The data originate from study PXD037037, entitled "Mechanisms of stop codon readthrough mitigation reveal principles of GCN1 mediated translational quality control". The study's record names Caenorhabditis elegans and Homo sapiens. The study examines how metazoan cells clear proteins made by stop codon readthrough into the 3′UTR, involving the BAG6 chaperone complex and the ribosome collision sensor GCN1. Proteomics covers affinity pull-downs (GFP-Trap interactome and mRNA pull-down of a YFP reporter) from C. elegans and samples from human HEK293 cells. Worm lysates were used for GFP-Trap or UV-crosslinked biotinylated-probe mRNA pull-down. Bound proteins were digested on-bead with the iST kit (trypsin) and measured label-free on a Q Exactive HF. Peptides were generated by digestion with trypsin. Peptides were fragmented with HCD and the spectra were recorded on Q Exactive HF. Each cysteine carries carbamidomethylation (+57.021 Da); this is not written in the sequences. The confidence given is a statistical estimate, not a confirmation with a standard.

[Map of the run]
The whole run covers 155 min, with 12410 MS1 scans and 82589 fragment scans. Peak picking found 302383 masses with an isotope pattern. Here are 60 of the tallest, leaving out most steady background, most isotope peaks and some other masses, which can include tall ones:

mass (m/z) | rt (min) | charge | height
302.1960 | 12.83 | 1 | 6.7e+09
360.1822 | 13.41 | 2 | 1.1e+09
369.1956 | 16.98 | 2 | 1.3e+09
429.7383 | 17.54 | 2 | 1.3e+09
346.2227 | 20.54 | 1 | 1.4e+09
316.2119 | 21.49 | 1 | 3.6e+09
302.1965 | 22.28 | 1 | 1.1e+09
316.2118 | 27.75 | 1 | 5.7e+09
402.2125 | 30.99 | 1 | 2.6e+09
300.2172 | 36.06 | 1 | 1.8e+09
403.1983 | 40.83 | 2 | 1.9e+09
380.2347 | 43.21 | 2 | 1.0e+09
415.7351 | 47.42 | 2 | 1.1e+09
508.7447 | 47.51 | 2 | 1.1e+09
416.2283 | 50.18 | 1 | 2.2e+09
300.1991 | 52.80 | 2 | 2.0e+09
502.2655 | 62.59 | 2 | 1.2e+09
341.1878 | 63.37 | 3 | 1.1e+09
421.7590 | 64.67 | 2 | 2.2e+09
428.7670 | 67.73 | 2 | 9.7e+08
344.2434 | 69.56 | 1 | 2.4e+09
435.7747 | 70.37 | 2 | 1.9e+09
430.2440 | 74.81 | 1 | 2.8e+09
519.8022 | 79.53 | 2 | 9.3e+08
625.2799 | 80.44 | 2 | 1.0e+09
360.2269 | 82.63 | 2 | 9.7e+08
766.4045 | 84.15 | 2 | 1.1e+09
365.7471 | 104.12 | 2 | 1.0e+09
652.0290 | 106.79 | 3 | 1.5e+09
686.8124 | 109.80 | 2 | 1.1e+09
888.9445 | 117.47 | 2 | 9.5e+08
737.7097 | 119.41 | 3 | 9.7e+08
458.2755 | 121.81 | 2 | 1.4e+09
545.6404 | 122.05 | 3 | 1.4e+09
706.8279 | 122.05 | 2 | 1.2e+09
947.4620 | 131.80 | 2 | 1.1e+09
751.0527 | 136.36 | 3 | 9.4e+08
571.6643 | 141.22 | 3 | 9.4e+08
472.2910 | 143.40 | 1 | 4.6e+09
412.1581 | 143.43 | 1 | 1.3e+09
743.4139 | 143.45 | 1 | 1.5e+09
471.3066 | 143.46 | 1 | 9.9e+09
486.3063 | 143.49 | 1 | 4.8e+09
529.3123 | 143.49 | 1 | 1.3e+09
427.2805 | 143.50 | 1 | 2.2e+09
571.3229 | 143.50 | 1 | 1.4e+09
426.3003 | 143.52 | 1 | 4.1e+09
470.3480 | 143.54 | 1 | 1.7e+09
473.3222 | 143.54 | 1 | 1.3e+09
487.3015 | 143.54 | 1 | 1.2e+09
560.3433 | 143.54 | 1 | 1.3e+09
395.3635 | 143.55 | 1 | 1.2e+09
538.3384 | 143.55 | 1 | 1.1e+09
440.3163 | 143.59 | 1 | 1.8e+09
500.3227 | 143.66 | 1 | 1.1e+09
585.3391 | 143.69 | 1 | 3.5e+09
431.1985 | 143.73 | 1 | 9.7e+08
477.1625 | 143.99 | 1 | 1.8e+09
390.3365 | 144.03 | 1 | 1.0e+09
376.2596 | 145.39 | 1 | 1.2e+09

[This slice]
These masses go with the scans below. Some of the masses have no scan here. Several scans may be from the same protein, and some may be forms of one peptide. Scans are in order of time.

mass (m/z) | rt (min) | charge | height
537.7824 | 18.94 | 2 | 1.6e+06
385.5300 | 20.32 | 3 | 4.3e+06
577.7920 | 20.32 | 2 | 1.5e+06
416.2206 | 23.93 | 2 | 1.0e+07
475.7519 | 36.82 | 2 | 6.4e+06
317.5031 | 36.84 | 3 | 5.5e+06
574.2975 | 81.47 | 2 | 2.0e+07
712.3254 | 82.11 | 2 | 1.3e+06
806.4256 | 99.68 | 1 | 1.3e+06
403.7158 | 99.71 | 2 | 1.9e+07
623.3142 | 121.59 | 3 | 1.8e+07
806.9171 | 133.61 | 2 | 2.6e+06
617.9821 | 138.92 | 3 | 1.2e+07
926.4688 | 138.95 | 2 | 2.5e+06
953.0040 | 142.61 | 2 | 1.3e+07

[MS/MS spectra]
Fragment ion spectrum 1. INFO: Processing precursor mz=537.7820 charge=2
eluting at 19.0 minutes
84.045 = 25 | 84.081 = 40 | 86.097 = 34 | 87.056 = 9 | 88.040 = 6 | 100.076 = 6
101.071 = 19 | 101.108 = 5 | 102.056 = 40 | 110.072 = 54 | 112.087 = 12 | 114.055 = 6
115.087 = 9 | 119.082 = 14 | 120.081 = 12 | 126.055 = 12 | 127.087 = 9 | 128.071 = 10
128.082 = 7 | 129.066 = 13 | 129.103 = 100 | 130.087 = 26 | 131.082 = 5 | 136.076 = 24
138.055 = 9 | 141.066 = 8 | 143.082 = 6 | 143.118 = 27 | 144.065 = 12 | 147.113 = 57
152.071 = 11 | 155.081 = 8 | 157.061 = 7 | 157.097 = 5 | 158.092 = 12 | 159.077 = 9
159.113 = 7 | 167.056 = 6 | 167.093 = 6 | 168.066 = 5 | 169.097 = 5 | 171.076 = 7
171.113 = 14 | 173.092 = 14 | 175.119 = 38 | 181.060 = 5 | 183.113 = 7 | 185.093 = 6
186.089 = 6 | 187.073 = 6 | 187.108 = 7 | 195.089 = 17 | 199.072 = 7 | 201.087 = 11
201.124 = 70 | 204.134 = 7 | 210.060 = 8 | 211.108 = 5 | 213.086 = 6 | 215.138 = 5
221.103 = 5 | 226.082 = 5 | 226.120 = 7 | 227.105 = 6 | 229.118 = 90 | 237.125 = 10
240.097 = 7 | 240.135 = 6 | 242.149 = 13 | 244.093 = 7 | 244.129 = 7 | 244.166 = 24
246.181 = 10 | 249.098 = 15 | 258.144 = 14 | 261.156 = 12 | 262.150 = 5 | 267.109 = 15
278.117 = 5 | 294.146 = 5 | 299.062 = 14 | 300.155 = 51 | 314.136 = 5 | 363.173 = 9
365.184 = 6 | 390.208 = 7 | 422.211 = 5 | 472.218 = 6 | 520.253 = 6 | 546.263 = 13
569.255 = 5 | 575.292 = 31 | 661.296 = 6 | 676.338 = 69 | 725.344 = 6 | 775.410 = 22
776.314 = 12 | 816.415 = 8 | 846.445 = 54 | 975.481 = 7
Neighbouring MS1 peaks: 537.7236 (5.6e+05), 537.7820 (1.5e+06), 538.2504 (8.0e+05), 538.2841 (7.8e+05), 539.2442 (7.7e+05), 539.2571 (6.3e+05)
What each peak is: 175.12 = y1 | 262.15 = y2 | 390.21 = y3 | 575.29 = y5 | 676.34 = y6 | 775.41 = y7 | 846.45 = y8 | 975.48 = y9 | 229.12 = b2 | 300.16 = b3 | 158.09 = y1-NH3 | 211.11 = b2-H2O | 201.12 = a2 | 240.14 = internal VTG-H2O | 258.14 = internal VTG | 84.05 = imm. E-H2O | 101.07 = imm. Q | 102.06 = imm. E | 112.09 = imm. R-NH3
Top hit: VEAVTGQQSR
Estimated probability: 0.99
Not ruled out: none found
From: Nematode cuticle collagen N-terminal domain-containing protein (col-42, Q8I4C0)

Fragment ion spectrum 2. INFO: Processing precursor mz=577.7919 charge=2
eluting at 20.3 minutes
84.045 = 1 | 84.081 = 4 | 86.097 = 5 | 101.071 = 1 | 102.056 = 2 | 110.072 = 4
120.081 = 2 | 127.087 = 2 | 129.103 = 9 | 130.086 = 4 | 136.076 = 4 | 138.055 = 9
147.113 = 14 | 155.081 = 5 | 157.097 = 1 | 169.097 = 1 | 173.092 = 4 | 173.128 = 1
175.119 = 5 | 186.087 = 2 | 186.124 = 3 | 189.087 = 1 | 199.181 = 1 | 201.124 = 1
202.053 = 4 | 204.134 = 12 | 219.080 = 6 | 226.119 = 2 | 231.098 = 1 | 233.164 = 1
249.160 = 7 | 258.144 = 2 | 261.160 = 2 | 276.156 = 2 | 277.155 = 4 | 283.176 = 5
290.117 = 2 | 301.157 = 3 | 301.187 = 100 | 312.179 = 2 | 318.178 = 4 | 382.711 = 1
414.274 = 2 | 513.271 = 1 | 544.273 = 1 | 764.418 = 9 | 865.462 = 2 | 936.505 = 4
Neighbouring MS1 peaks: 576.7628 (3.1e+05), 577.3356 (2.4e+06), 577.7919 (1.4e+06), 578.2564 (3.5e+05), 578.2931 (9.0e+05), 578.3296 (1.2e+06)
What each peak is: 175.12 = y1 | 312.18 = y2 | 764.42 = y6 | 382.71 = y6 2+ | 865.46 = y7 | 936.51 = y8 | 219.08 = b2 | 290.12 = b3 | 155.08 = b2-CH4SO | 226.12 = b3-CH4SO | 84.05 = imm. Q-NH3 | 86.10 = imm. L/I | 101.07 = imm. Q | 110.07 = imm. H
Top hit: AM(ox)ATPNQIHR
Estimated probability: 0.99
Not ruled out: none found
From: SH3 domain-containing protein (eps-8, A0A4V0IJW4)

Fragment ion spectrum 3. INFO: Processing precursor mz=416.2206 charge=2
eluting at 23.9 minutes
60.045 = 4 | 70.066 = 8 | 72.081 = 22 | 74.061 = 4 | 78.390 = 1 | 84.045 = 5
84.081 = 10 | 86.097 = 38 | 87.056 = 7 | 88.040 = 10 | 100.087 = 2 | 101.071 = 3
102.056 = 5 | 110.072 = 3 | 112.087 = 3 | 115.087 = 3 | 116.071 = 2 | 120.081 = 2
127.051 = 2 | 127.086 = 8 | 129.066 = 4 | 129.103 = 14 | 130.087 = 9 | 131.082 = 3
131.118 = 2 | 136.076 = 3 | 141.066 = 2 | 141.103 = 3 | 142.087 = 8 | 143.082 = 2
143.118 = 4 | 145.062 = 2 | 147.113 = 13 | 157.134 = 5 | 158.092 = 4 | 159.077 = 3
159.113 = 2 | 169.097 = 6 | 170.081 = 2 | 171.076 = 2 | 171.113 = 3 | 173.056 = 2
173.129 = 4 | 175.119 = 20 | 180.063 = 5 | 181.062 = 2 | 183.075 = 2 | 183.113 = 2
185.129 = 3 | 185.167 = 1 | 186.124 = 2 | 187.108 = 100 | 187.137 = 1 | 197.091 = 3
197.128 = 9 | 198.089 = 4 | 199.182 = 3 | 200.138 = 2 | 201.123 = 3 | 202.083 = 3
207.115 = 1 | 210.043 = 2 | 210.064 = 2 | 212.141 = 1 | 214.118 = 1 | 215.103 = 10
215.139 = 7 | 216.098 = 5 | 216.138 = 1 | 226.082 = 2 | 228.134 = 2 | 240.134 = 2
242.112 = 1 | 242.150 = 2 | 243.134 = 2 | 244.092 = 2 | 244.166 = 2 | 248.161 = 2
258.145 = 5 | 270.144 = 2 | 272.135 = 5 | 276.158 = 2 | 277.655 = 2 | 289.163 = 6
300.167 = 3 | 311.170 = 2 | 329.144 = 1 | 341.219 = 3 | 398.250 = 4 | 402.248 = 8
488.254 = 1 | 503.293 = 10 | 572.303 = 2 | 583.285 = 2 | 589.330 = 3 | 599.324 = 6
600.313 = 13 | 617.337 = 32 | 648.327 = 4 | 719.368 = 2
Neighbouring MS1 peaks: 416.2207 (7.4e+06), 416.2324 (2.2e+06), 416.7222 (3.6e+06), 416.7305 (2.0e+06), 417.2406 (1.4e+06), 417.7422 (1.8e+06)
What each peak is: 175.12 = y1 | 289.16 = y2 | 402.25 = y3 | 503.29 = y4 | 617.34 = y5 | 215.10 = b2 | 329.14 = b3 | 158.09 = y1-NH3 | 272.14 = y2-NH3 | 599.32 = y5-H2O | 600.31 = y5-NH3 | 300.17 = y5-H2O 2+ | 197.09 = b2-H2O | 88.04 = a1 | 187.11 = a2 | 186.12 = internal VN-CO | 197.13 = internal TL-H2O | 198.09 = internal NT-H2O | 200.14 = internal LN-CO | 214.12 = internal VN | 215.14 = internal TL | 216.10 = internal NT | 228.13 = internal LN | 72.08 = imm. V | 74.06 = imm. T | 86.10 = imm. L/I | 87.06 = imm. N | 112.09 = imm. R-NH3
Top hit: DVNTLNR
Estimated probability: 0.75
Not ruled out: none found
From: SH3 domain-containing protein (eps-8, A0A4V0IJW4), if the peptide is right

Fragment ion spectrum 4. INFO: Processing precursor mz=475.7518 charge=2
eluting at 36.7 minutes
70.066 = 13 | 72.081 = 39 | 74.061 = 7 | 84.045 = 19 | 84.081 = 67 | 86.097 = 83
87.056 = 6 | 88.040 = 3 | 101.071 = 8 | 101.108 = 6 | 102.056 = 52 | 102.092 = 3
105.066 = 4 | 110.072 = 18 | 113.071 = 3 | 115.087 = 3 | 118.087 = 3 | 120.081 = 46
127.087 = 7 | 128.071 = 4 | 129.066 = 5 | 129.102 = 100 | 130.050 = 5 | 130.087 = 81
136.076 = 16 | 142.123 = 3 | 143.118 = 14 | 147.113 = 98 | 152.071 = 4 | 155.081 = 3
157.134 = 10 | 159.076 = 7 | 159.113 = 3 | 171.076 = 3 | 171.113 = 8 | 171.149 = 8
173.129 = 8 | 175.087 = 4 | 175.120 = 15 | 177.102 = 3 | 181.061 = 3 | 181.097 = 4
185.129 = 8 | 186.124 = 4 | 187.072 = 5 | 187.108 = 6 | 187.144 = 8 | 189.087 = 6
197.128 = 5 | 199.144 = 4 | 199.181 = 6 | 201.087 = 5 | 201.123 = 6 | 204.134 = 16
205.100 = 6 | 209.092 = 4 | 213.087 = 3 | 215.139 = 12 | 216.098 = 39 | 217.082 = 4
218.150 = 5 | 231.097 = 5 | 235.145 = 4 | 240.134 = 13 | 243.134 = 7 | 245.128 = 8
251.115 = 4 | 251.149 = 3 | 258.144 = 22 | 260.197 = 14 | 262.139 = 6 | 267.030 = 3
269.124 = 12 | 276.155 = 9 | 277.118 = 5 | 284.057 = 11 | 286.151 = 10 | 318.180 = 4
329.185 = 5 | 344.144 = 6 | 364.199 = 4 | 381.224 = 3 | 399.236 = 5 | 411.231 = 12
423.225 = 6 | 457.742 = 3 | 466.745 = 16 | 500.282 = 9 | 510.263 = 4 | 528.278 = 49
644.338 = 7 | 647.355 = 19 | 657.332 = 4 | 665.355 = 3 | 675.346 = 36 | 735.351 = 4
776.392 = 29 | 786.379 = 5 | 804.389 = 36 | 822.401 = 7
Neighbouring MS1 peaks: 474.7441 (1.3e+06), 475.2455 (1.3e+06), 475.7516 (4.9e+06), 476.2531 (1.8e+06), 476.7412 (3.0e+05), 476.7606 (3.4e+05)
What each peak is: 147.11 = y1 | 276.16 = y2 | 423.23 = y3 | 665.36 = y5 | 411.23 = y6 2+ | 286.15 = b2 | 399.24 = b3 | 528.28 = b4 | 675.35 = b5 | 804.39 = b6 | 129.10 = y1-H2O | 130.09 = y1-NH3 | 258.14 = y2-H2O | 269.12 = b2-NH3 | 381.22 = b3-H2O | 510.26 = b4-H2O | 657.33 = b5-H2O | 786.38 = b6-H2O | 102.06 = a1 | 500.28 = a4 | 647.36 = a5 | 776.39 = a6 | 466.75 = precursor-H2O 2+ | 215.14 = internal LE-CO | 243.13 = internal LE | 277.12 = internal EF | 84.05 = imm. E-H2O | 84.08 = imm. K-NH3 | 86.10 = imm. L/I | 101.11 = imm. K | 120.08 = imm. F
Top hit: ERLEFEK
Estimated probability: 0.99
Not ruled out: none found
From: SH3 domain-containing protein (eps-8, A0A4V0IJW4)

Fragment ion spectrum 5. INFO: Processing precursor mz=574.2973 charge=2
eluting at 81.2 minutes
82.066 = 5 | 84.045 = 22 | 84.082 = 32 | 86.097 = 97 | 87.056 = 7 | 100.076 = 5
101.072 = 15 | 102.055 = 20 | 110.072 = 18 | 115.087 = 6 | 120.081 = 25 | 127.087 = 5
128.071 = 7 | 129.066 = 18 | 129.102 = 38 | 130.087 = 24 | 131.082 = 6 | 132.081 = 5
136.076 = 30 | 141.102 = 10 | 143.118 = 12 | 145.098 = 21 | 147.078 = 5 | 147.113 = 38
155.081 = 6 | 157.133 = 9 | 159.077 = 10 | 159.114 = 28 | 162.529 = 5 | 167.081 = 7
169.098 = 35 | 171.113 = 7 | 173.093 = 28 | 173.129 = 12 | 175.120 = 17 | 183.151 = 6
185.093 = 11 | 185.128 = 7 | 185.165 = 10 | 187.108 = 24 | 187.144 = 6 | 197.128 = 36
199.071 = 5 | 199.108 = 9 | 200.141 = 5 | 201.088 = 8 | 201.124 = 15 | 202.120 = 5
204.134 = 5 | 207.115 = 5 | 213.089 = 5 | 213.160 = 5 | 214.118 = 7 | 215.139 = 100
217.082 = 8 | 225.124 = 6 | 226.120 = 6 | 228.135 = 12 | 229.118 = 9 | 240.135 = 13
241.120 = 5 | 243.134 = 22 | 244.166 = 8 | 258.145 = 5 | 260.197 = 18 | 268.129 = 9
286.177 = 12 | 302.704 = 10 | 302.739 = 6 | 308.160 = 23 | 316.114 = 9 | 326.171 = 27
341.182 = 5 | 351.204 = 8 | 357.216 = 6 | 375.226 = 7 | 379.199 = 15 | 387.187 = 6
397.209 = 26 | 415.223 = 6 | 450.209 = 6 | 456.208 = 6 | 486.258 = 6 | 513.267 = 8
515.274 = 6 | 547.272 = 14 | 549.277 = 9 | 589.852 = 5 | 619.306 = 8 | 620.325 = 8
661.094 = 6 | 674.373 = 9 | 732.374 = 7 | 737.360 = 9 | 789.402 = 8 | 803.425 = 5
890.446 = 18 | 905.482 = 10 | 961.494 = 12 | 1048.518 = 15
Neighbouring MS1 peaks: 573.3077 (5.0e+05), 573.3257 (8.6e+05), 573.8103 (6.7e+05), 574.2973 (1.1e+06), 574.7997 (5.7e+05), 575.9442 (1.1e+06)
What each peak is: 147.11 = y1 | 260.20 = y2 | 375.23 = y3 | 674.37 = y6 | 789.40 = y7 | 890.45 = y8 | 961.49 = y9 | 1048.52 = y10 | 187.11 = b2 | 258.15 = b3 | 129.10 = y1-H2O | 130.09 = y1-NH3 | 357.22 = y3-H2O | 486.26 = y4-H2O | 169.10 = b2-H2O | 240.14 = b3-H2O | 341.18 = b4-H2O | 456.21 = b5-H2O | 159.11 = a2 | 316.11 = internal AED | 387.19 = internal ATDV | 84.05 = imm. E-H2O | 84.08 = imm. K-NH3 | 86.10 = imm. L/I | 102.06 = imm. E
Top hit: VSATDVAEDLK
Estimated probability: 0.99
Not ruled out: none found
From: SH3 domain-containing protein (eps-8, A0A4V0IJW4)

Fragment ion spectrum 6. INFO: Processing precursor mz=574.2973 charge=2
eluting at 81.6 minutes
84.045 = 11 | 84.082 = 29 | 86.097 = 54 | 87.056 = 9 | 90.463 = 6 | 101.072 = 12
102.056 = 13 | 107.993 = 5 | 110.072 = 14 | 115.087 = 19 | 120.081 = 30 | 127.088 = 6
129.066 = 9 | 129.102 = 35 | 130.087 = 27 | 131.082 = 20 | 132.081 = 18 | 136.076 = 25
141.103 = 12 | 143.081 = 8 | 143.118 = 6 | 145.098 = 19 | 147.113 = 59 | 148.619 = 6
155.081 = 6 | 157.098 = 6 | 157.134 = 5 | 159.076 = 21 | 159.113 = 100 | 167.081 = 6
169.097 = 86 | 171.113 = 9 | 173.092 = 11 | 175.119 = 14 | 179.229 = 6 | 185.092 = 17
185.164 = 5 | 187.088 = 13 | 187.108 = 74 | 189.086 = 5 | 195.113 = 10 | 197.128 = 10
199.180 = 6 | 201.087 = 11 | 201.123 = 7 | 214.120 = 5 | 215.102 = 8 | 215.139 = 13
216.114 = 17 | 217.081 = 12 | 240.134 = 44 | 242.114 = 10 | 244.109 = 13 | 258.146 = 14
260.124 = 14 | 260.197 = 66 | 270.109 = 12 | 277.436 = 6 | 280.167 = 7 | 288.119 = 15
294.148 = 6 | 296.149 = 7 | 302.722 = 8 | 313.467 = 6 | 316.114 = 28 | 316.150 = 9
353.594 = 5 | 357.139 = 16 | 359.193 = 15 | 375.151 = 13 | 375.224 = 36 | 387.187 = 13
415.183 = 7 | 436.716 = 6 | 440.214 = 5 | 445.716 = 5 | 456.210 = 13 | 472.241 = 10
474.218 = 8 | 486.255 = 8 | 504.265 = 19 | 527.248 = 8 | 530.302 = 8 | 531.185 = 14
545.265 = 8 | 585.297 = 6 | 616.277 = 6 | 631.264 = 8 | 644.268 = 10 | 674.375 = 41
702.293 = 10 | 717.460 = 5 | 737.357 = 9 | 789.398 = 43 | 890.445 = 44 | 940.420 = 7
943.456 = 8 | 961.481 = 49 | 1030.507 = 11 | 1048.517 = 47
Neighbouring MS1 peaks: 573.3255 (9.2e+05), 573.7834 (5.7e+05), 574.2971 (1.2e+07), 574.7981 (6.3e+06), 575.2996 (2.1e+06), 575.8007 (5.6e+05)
The same precursor as scan 5 and at about the same time. Shared peaks include that scan's y1, y2, y3, y6, y7, y8, y9 and y10.
What each peak is: 147.11 = y1 | 260.20 = y2 | 375.22 = y3 | 504.27 = y4 | 674.38 = y6 | 789.40 = y7 | 890.45 = y8 | 961.48 = y9 | 1048.52 = y10 | 187.11 = b2 | 258.15 = b3 | 359.19 = b4 | 474.22 = b5 | 129.10 = y1-H2O | 130.09 = y1-NH3 | 486.26 = y4-H2O | 436.72 = y8-H2O 2+ | 472.24 = y9-H2O 2+ | 1030.51 = y10-H2O | 169.10 = b2-H2O | 240.13 = b3-H2O | 456.21 = b5-H2O | 159.11 = a2 | 131.08 = internal SA-CO | 143.12 = internal VA-CO | 145.10 = internal AT-CO | 155.08 = internal AT-H2O | 159.08 = internal SA | 171.11 = internal VA | 173.09 = internal AT | 189.09 = internal TD-CO | 201.09 = internal AE | 215.10 = internal DV | 217.08 = internal TD | 242.11 = internal SAT-H2O | 260.12 = internal SAT | 270.11 = internal ATD-H2O | 288.12 = internal ATD | 316.11 = internal AED | 316.15 = internal TDV | 375.15 = internal SATD | 387.19 = internal ATDV | 415.18 = internal DVAE | 84.05 = imm. E-H2O | 84.08 = imm. K-NH3 | 86.10 = imm. L/I | 102.06 = imm. E
Top hit: VSATDVAEDLK
Estimated probability: 0.99
Not ruled out: none found
From: SH3 domain-containing protein (eps-8, A0A4V0IJW4)

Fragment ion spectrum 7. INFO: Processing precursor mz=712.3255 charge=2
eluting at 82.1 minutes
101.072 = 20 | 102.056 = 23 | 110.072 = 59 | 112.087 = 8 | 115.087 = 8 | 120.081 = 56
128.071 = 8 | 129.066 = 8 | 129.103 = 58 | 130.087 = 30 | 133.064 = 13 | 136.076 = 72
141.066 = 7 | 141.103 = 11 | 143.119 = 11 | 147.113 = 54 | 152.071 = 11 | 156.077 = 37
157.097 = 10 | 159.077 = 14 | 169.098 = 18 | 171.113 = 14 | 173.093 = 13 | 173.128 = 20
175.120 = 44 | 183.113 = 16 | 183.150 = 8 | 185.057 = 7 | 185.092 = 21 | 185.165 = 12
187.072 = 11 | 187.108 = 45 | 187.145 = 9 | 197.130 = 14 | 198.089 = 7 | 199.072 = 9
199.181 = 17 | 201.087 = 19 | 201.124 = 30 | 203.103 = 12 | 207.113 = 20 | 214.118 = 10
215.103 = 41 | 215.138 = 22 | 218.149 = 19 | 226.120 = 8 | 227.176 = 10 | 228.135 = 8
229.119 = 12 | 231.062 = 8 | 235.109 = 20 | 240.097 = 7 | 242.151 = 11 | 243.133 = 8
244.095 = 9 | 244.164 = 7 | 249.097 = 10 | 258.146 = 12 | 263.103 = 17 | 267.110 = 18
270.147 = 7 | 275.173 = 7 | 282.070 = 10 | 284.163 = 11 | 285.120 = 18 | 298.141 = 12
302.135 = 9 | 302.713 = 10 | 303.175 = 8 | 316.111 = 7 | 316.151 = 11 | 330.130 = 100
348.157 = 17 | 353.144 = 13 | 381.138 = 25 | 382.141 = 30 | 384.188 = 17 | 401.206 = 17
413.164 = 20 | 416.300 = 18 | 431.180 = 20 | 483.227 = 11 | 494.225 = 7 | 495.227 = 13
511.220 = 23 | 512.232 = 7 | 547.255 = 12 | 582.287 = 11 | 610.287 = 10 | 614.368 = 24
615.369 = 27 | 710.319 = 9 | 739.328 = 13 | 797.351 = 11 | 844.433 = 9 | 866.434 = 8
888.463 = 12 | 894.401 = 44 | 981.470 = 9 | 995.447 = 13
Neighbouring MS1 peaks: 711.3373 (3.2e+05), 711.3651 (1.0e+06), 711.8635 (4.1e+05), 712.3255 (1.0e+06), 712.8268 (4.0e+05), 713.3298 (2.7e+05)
What each peak is: 156.08 = y1 | 285.12 = y2 | 384.19 = y3 | 547.26 = y4 | 710.32 = y5 | 797.35 = y6 | 894.40 = y7 | 995.45 = y8 | 215.10 = b2 | 330.13 = b3 | 267.11 = y2-H2O | 512.23 = b5-H2O | 187.11 = a2 | 302.14 = a3 | 298.14 = internal DVT-H2O | 316.15 = internal DVT | 348.16 = internal PSY | 431.18 = internal DDVT | 511.22 = internal PSYY | 610.29 = internal PSYYV | 739.33 = internal PSYYVE | 102.06 = imm. E | 110.07 = imm. H | 136.08 = imm. Y
Top hit: VDDVTPSYYVEH
Estimated probability: 0.99
Not ruled out: none found
From: SH3 domain-containing protein (eps-8, A0A4V0IJW4)

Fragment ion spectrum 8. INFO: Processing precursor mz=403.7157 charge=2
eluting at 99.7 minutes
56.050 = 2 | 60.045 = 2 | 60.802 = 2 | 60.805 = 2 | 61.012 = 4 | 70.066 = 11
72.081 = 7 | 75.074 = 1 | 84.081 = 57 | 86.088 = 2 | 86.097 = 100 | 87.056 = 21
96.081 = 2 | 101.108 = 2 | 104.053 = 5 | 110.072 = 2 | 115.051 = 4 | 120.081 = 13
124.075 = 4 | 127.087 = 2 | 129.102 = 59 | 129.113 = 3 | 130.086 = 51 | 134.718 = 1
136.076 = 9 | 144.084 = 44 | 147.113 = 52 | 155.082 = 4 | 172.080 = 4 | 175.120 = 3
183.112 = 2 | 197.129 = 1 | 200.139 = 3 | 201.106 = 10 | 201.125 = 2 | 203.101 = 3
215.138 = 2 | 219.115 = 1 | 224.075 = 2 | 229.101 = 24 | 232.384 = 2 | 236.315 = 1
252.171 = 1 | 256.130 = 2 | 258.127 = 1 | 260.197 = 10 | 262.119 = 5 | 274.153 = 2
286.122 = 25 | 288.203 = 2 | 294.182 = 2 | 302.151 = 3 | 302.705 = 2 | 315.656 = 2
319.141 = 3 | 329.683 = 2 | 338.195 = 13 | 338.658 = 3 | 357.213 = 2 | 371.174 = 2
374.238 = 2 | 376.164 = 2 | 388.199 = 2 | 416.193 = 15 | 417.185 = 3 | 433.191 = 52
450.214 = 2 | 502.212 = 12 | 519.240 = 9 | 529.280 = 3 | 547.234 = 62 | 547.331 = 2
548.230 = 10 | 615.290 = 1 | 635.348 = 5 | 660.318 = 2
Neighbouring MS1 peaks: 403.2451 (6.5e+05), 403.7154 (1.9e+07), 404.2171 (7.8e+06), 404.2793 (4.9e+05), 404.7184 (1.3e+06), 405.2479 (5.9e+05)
What each peak is: 147.11 = y1 | 260.20 = y2 | 374.24 = y3 | 262.12 = b2 | 319.14 = b3 | 376.16 = b4 | 433.19 = b5 | 547.23 = b6 | 660.32 = b7 | 129.10 = y1-H2O | 130.09 = y1-NH3 | 357.21 = y3-NH3 | 87.06 = a1 | 115.05 = internal GG | 84.08 = imm. K-NH3 | 86.10 = imm. L/I | 101.11 = imm. K | 120.08 = imm. F
Top hit: NFGGGNIK
Estimated probability: 0.90
Not ruled out: none found
From: T cell receptor alpha variable 40 (TRAV40, A0A0B4J280, Homo sapiens)

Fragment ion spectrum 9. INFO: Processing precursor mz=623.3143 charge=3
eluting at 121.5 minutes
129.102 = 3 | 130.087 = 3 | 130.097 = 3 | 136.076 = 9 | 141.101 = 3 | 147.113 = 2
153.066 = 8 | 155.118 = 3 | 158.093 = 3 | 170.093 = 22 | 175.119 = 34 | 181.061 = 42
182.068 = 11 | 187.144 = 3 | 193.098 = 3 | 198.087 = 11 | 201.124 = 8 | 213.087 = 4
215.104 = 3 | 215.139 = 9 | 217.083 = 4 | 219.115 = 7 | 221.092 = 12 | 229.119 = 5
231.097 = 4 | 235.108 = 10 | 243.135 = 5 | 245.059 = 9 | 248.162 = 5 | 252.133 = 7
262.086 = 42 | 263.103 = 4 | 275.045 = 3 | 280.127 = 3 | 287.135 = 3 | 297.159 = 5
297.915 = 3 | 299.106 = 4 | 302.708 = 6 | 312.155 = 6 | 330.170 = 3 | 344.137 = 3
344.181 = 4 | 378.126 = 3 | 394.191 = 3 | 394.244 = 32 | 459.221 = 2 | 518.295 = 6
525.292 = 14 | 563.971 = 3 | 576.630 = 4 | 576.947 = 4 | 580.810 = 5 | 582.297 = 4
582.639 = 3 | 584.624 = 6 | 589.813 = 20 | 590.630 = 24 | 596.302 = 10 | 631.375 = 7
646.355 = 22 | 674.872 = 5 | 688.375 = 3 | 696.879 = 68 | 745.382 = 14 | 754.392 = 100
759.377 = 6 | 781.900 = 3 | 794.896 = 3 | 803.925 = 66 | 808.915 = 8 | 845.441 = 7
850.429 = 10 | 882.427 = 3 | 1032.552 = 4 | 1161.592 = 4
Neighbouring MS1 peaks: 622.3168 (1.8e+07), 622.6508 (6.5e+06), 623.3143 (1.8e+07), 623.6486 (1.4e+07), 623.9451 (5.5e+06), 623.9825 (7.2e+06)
What each peak is: 175.12 = y1 | 518.30 = y4 | 631.38 = y5 | 394.24 = y6 2+ | 525.29 = y8 2+ | 589.81 = y9 2+ | 646.36 = y10 2+ | 696.88 = y11 2+ | 754.39 = y12 2+ | 803.93 = y13 2+ | 262.09 = b2 | 158.09 = y1-NH3 | 287.14 = y2-NH3 | 1032.55 = y8-NH3 | 1161.59 = y9-NH3 | 580.81 = y9-H2O 2+ | 745.38 = y12-H2O 2+ | 198.09 = b2-CH4SO | 245.06 = b2-NH3 | 297.16 = b3-CH4SO | 187.14 = internal TL-CO | 215.10 = internal VD | 215.14 = internal TL | 217.08 = internal DT | 235.11 = internal FD-CO | 243.14 = internal LE | 263.10 = internal FD | 344.18 = internal TLE
Top hit: NM(ox)VDTLEFDRLTLER
Estimated probability: 0.99
Not ruled out: none found
From: SH3 domain-containing protein (eps-8, A0A4V0IJW4)

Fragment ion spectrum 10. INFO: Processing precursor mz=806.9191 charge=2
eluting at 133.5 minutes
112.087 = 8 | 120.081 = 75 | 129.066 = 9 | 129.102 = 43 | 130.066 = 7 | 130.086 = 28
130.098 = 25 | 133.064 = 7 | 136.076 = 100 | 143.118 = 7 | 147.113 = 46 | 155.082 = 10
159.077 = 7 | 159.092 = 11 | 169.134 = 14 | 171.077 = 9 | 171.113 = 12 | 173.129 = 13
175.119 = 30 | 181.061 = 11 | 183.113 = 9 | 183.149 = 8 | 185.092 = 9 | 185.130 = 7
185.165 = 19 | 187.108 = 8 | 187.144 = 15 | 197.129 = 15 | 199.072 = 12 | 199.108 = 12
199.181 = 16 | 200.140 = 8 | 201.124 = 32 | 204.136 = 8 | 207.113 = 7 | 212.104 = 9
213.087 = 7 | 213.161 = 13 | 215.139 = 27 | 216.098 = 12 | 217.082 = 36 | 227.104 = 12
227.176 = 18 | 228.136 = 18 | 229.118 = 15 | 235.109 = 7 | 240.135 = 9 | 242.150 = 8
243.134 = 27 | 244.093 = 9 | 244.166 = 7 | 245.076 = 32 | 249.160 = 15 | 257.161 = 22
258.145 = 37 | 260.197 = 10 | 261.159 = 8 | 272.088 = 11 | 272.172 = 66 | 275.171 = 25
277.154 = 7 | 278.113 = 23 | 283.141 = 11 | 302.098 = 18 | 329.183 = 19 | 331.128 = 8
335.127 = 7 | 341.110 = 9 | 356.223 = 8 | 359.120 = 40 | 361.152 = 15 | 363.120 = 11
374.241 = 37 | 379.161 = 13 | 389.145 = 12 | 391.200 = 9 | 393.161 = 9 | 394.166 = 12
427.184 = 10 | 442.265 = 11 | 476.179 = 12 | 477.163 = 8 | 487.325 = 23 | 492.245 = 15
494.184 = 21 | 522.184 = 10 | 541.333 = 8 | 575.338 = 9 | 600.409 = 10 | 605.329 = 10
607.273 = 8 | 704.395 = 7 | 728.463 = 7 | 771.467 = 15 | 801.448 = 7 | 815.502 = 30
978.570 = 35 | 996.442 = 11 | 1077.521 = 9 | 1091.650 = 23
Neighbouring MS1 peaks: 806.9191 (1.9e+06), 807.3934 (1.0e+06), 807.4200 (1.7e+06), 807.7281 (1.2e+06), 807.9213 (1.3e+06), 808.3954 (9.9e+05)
What each peak is: 147.11 = y1 | 275.17 = y2 | 374.24 = y3 | 487.33 = y4 | 600.41 = y5 | 728.46 = y6 | 815.50 = y7 | 978.57 = y8 | 1091.65 = y9 | 245.08 = b2 | 302.10 = b3 | 359.12 = b4 | 522.18 = b5 | 129.10 = y1-H2O | 130.09 = y1-NH3 | 257.16 = y2-H2O | 258.15 = y2-NH3 | 341.11 = b4-H2O | 217.08 = a2 | 331.13 = a4 | 244.09 = internal EGG | 278.11 = internal GGY | 329.18 = internal SQL | 361.15 = internal YSQ-H2O | 379.16 = internal YSQ | 391.20 = internal GGYL | 442.27 = internal SQLL | 492.25 = internal LYSQ | 136.08 = imm. Y
Top hit: DEGGYLYSQLLVQK
Estimated probability: 0.99
Not ruled out: none found
From: SH3 domain-containing protein (eps-8, A0A4V0IJW4)

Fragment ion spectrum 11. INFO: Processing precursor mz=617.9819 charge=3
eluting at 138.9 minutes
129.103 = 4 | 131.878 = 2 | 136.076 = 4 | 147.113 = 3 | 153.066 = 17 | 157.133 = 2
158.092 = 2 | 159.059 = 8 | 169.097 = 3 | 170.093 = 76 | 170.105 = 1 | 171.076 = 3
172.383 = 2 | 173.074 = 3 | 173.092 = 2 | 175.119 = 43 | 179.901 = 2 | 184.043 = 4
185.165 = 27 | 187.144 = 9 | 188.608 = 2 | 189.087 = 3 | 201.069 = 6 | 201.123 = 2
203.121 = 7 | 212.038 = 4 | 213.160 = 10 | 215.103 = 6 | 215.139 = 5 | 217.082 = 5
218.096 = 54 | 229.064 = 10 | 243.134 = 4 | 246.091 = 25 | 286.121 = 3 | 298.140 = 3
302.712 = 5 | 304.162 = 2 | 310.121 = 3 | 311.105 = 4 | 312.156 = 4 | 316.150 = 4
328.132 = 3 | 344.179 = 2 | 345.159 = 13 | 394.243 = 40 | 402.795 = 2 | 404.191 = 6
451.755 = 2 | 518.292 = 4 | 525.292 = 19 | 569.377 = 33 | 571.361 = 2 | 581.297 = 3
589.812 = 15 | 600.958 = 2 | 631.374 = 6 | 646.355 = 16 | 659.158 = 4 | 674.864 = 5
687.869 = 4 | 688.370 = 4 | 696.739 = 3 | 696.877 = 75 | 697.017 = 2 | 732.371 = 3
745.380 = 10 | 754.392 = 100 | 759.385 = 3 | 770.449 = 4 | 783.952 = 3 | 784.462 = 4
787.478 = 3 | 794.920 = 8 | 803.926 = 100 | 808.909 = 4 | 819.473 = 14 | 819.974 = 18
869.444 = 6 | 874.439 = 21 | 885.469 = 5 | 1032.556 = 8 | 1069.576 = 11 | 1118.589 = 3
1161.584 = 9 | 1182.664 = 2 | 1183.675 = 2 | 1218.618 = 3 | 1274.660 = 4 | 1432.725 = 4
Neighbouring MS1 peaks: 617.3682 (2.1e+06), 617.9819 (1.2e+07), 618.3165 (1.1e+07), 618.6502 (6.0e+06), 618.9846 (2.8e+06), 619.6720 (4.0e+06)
Relative to scan 9, the neutral mass is about 16.00 Da lighter. The peaks in common include scan 9's y5, y6 2+, y8 2+, y9 2+, y10 2+, y11 2+, y12 2+ and y13 2+. Shifted by that mass: scan 9's b2 to 246.09.
What each peak is: 175.12 = y1 | 304.16 = y2 | 518.29 = y4 | 631.37 = y5 | 787.48 = y6 | 394.24 = y6 2+ | 451.76 = y7 2+ | 525.29 = y8 2+ | 589.81 = y9 2+ | 646.36 = y10 2+ | 696.88 = y11 2+ | 754.39 = y12 2+ | 803.93 = y13 2+ | 869.44 = y14 2+ | 246.09 = b2 | 345.16 = b3 | 158.09 = y1-NH3 | 770.45 = y6-NH3 | 1032.56 = y8-NH3 | 1161.58 = y9-NH3 | 581.30 = y9-NH3 2+ | 687.87 = y11-H2O 2+ | 688.37 = y11-NH3 2+ | 745.38 = y12-H2O 2+ | 794.92 = y13-H2O 2+ | 229.06 = b2-NH3 | 328.13 = b3-NH3 | 218.10 = a2 | 187.14 = internal TL-CO | 189.09 = internal DT-CO | 215.10 = internal VD | 215.14 = internal TL | 217.08 = internal DT | 243.13 = internal LE | 298.14 = internal VDT-H2O | 316.15 = internal VDT | 344.18 = internal TLE
Top hit: NMVDTLEFDRLTLER
Estimated probability: 0.99
Not ruled out: none found
From: SH3 domain-containing protein (eps-8, A0A4V0IJW4)

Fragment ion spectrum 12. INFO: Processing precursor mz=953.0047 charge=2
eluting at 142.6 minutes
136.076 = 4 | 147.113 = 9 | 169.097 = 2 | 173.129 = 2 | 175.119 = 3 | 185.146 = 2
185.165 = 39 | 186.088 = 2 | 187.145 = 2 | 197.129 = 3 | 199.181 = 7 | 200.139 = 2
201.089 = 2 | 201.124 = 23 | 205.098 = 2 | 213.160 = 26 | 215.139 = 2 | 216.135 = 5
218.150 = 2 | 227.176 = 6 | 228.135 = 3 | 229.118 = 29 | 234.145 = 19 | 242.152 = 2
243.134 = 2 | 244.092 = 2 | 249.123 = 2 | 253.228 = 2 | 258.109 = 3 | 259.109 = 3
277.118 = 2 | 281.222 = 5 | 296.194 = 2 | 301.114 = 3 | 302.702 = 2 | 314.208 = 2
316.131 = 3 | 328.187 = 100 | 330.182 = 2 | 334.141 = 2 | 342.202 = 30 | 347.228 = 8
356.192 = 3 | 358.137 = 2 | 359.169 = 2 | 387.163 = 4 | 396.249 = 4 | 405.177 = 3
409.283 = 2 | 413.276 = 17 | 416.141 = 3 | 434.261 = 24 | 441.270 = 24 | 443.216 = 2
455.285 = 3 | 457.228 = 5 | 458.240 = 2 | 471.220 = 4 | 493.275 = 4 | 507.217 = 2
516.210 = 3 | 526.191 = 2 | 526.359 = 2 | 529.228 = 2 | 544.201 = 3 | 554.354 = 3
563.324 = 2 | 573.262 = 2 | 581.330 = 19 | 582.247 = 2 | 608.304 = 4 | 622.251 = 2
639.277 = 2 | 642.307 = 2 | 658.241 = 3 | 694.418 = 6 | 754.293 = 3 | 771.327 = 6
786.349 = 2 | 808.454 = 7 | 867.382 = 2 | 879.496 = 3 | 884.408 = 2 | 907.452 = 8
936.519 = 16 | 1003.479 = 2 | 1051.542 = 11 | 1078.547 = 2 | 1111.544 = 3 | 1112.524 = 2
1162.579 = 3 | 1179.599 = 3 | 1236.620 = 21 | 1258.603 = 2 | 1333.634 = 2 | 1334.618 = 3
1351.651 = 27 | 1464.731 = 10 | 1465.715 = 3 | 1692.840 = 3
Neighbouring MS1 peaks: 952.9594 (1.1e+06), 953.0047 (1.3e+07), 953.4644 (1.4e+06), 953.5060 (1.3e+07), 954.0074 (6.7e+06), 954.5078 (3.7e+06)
What each peak is: 147.11 = y1 | 234.15 = y2 | 347.23 = y3 | 434.26 = y4 | 581.33 = y5 | 694.42 = y6 | 808.45 = y7 | 879.50 = y8 | 936.52 = y9 | 1051.54 = y10 | 1179.60 = y11 | 1236.62 = y12 | 1351.65 = y13 | 1464.73 = y14 | 1692.84 = y16 | 213.16 = b2 | 328.19 = b3 | 441.27 = b4 | 554.35 = b5 | 216.14 = y2-H2O | 563.32 = y5-H2O | 1162.58 = y11-NH3 | 1333.63 = y13-H2O | 1334.62 = y13-NH3 | 185.17 = a2 | 413.28 = a4 | 526.36 = a5 | 173.13 = internal SL-CO | 186.09 = internal GQ | 199.18 = internal LL-CO | 200.14 = internal NL-CO | 201.12 = internal SL | 227.18 = internal LL | 228.14 = internal NL | 229.12 = internal ID | 244.09 = internal QD | 301.11 = internal DGQ | 342.20 = internal IDL | 356.19 = internal GANL | 358.14 = internal GQDG | 416.14 = internal DGQD | 455.29 = internal IDLL | 457.23 = internal DLLD
Top hit: VIDLLDGQDGANLFSLSK
Estimated probability: 0.99
Not ruled out: none found
From: SH3 domain-containing protein (eps-8, A0A4V0IJW4)

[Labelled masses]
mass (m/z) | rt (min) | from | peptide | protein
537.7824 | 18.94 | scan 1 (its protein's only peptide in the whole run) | VEAVTGQQSR | col-42 (rests on one peptide)
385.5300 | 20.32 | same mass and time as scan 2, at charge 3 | AM(ox)ATPNQIHR | eps-8
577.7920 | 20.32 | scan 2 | AM(ox)ATPNQIHR | eps-8
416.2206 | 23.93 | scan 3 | DVNTLNR (uncertain) | eps-8, if the peptide is right
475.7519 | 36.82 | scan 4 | ERLEFEK | eps-8
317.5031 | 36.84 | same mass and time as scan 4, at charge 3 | ERLEFEK | eps-8
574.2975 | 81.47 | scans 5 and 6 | VSATDVAEDLK | eps-8
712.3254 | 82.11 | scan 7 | VDDVTPSYYVEH | eps-8
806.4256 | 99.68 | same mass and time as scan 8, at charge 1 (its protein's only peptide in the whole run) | NFGGGNIK | TRAV40 (rests on one peptide)
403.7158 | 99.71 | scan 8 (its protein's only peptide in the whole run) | NFGGGNIK | TRAV40 (rests on one peptide)
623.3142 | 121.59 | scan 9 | NM(ox)VDTLEFDRLTLER | eps-8
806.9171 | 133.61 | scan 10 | DEGGYLYSQLLVQK | eps-8
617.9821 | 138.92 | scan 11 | NMVDTLEFDRLTLER | eps-8
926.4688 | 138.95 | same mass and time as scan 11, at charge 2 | NMVDTLEFDRLTLER | eps-8
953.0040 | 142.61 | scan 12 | VIDLLDGQDGANLFSLSK | eps-8

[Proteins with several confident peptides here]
- Scans 2, 4, 5, 6, 7, 9, 10, 11 and 12: 7 peptides of SH3 domain-containing protein (eps-8, A0A4V0IJW4). These scans cover residues 97-108, 215-225, 462-471, 489-510, 835-852 and 862-875 of its 918 residues. Scan 3 may belong here too.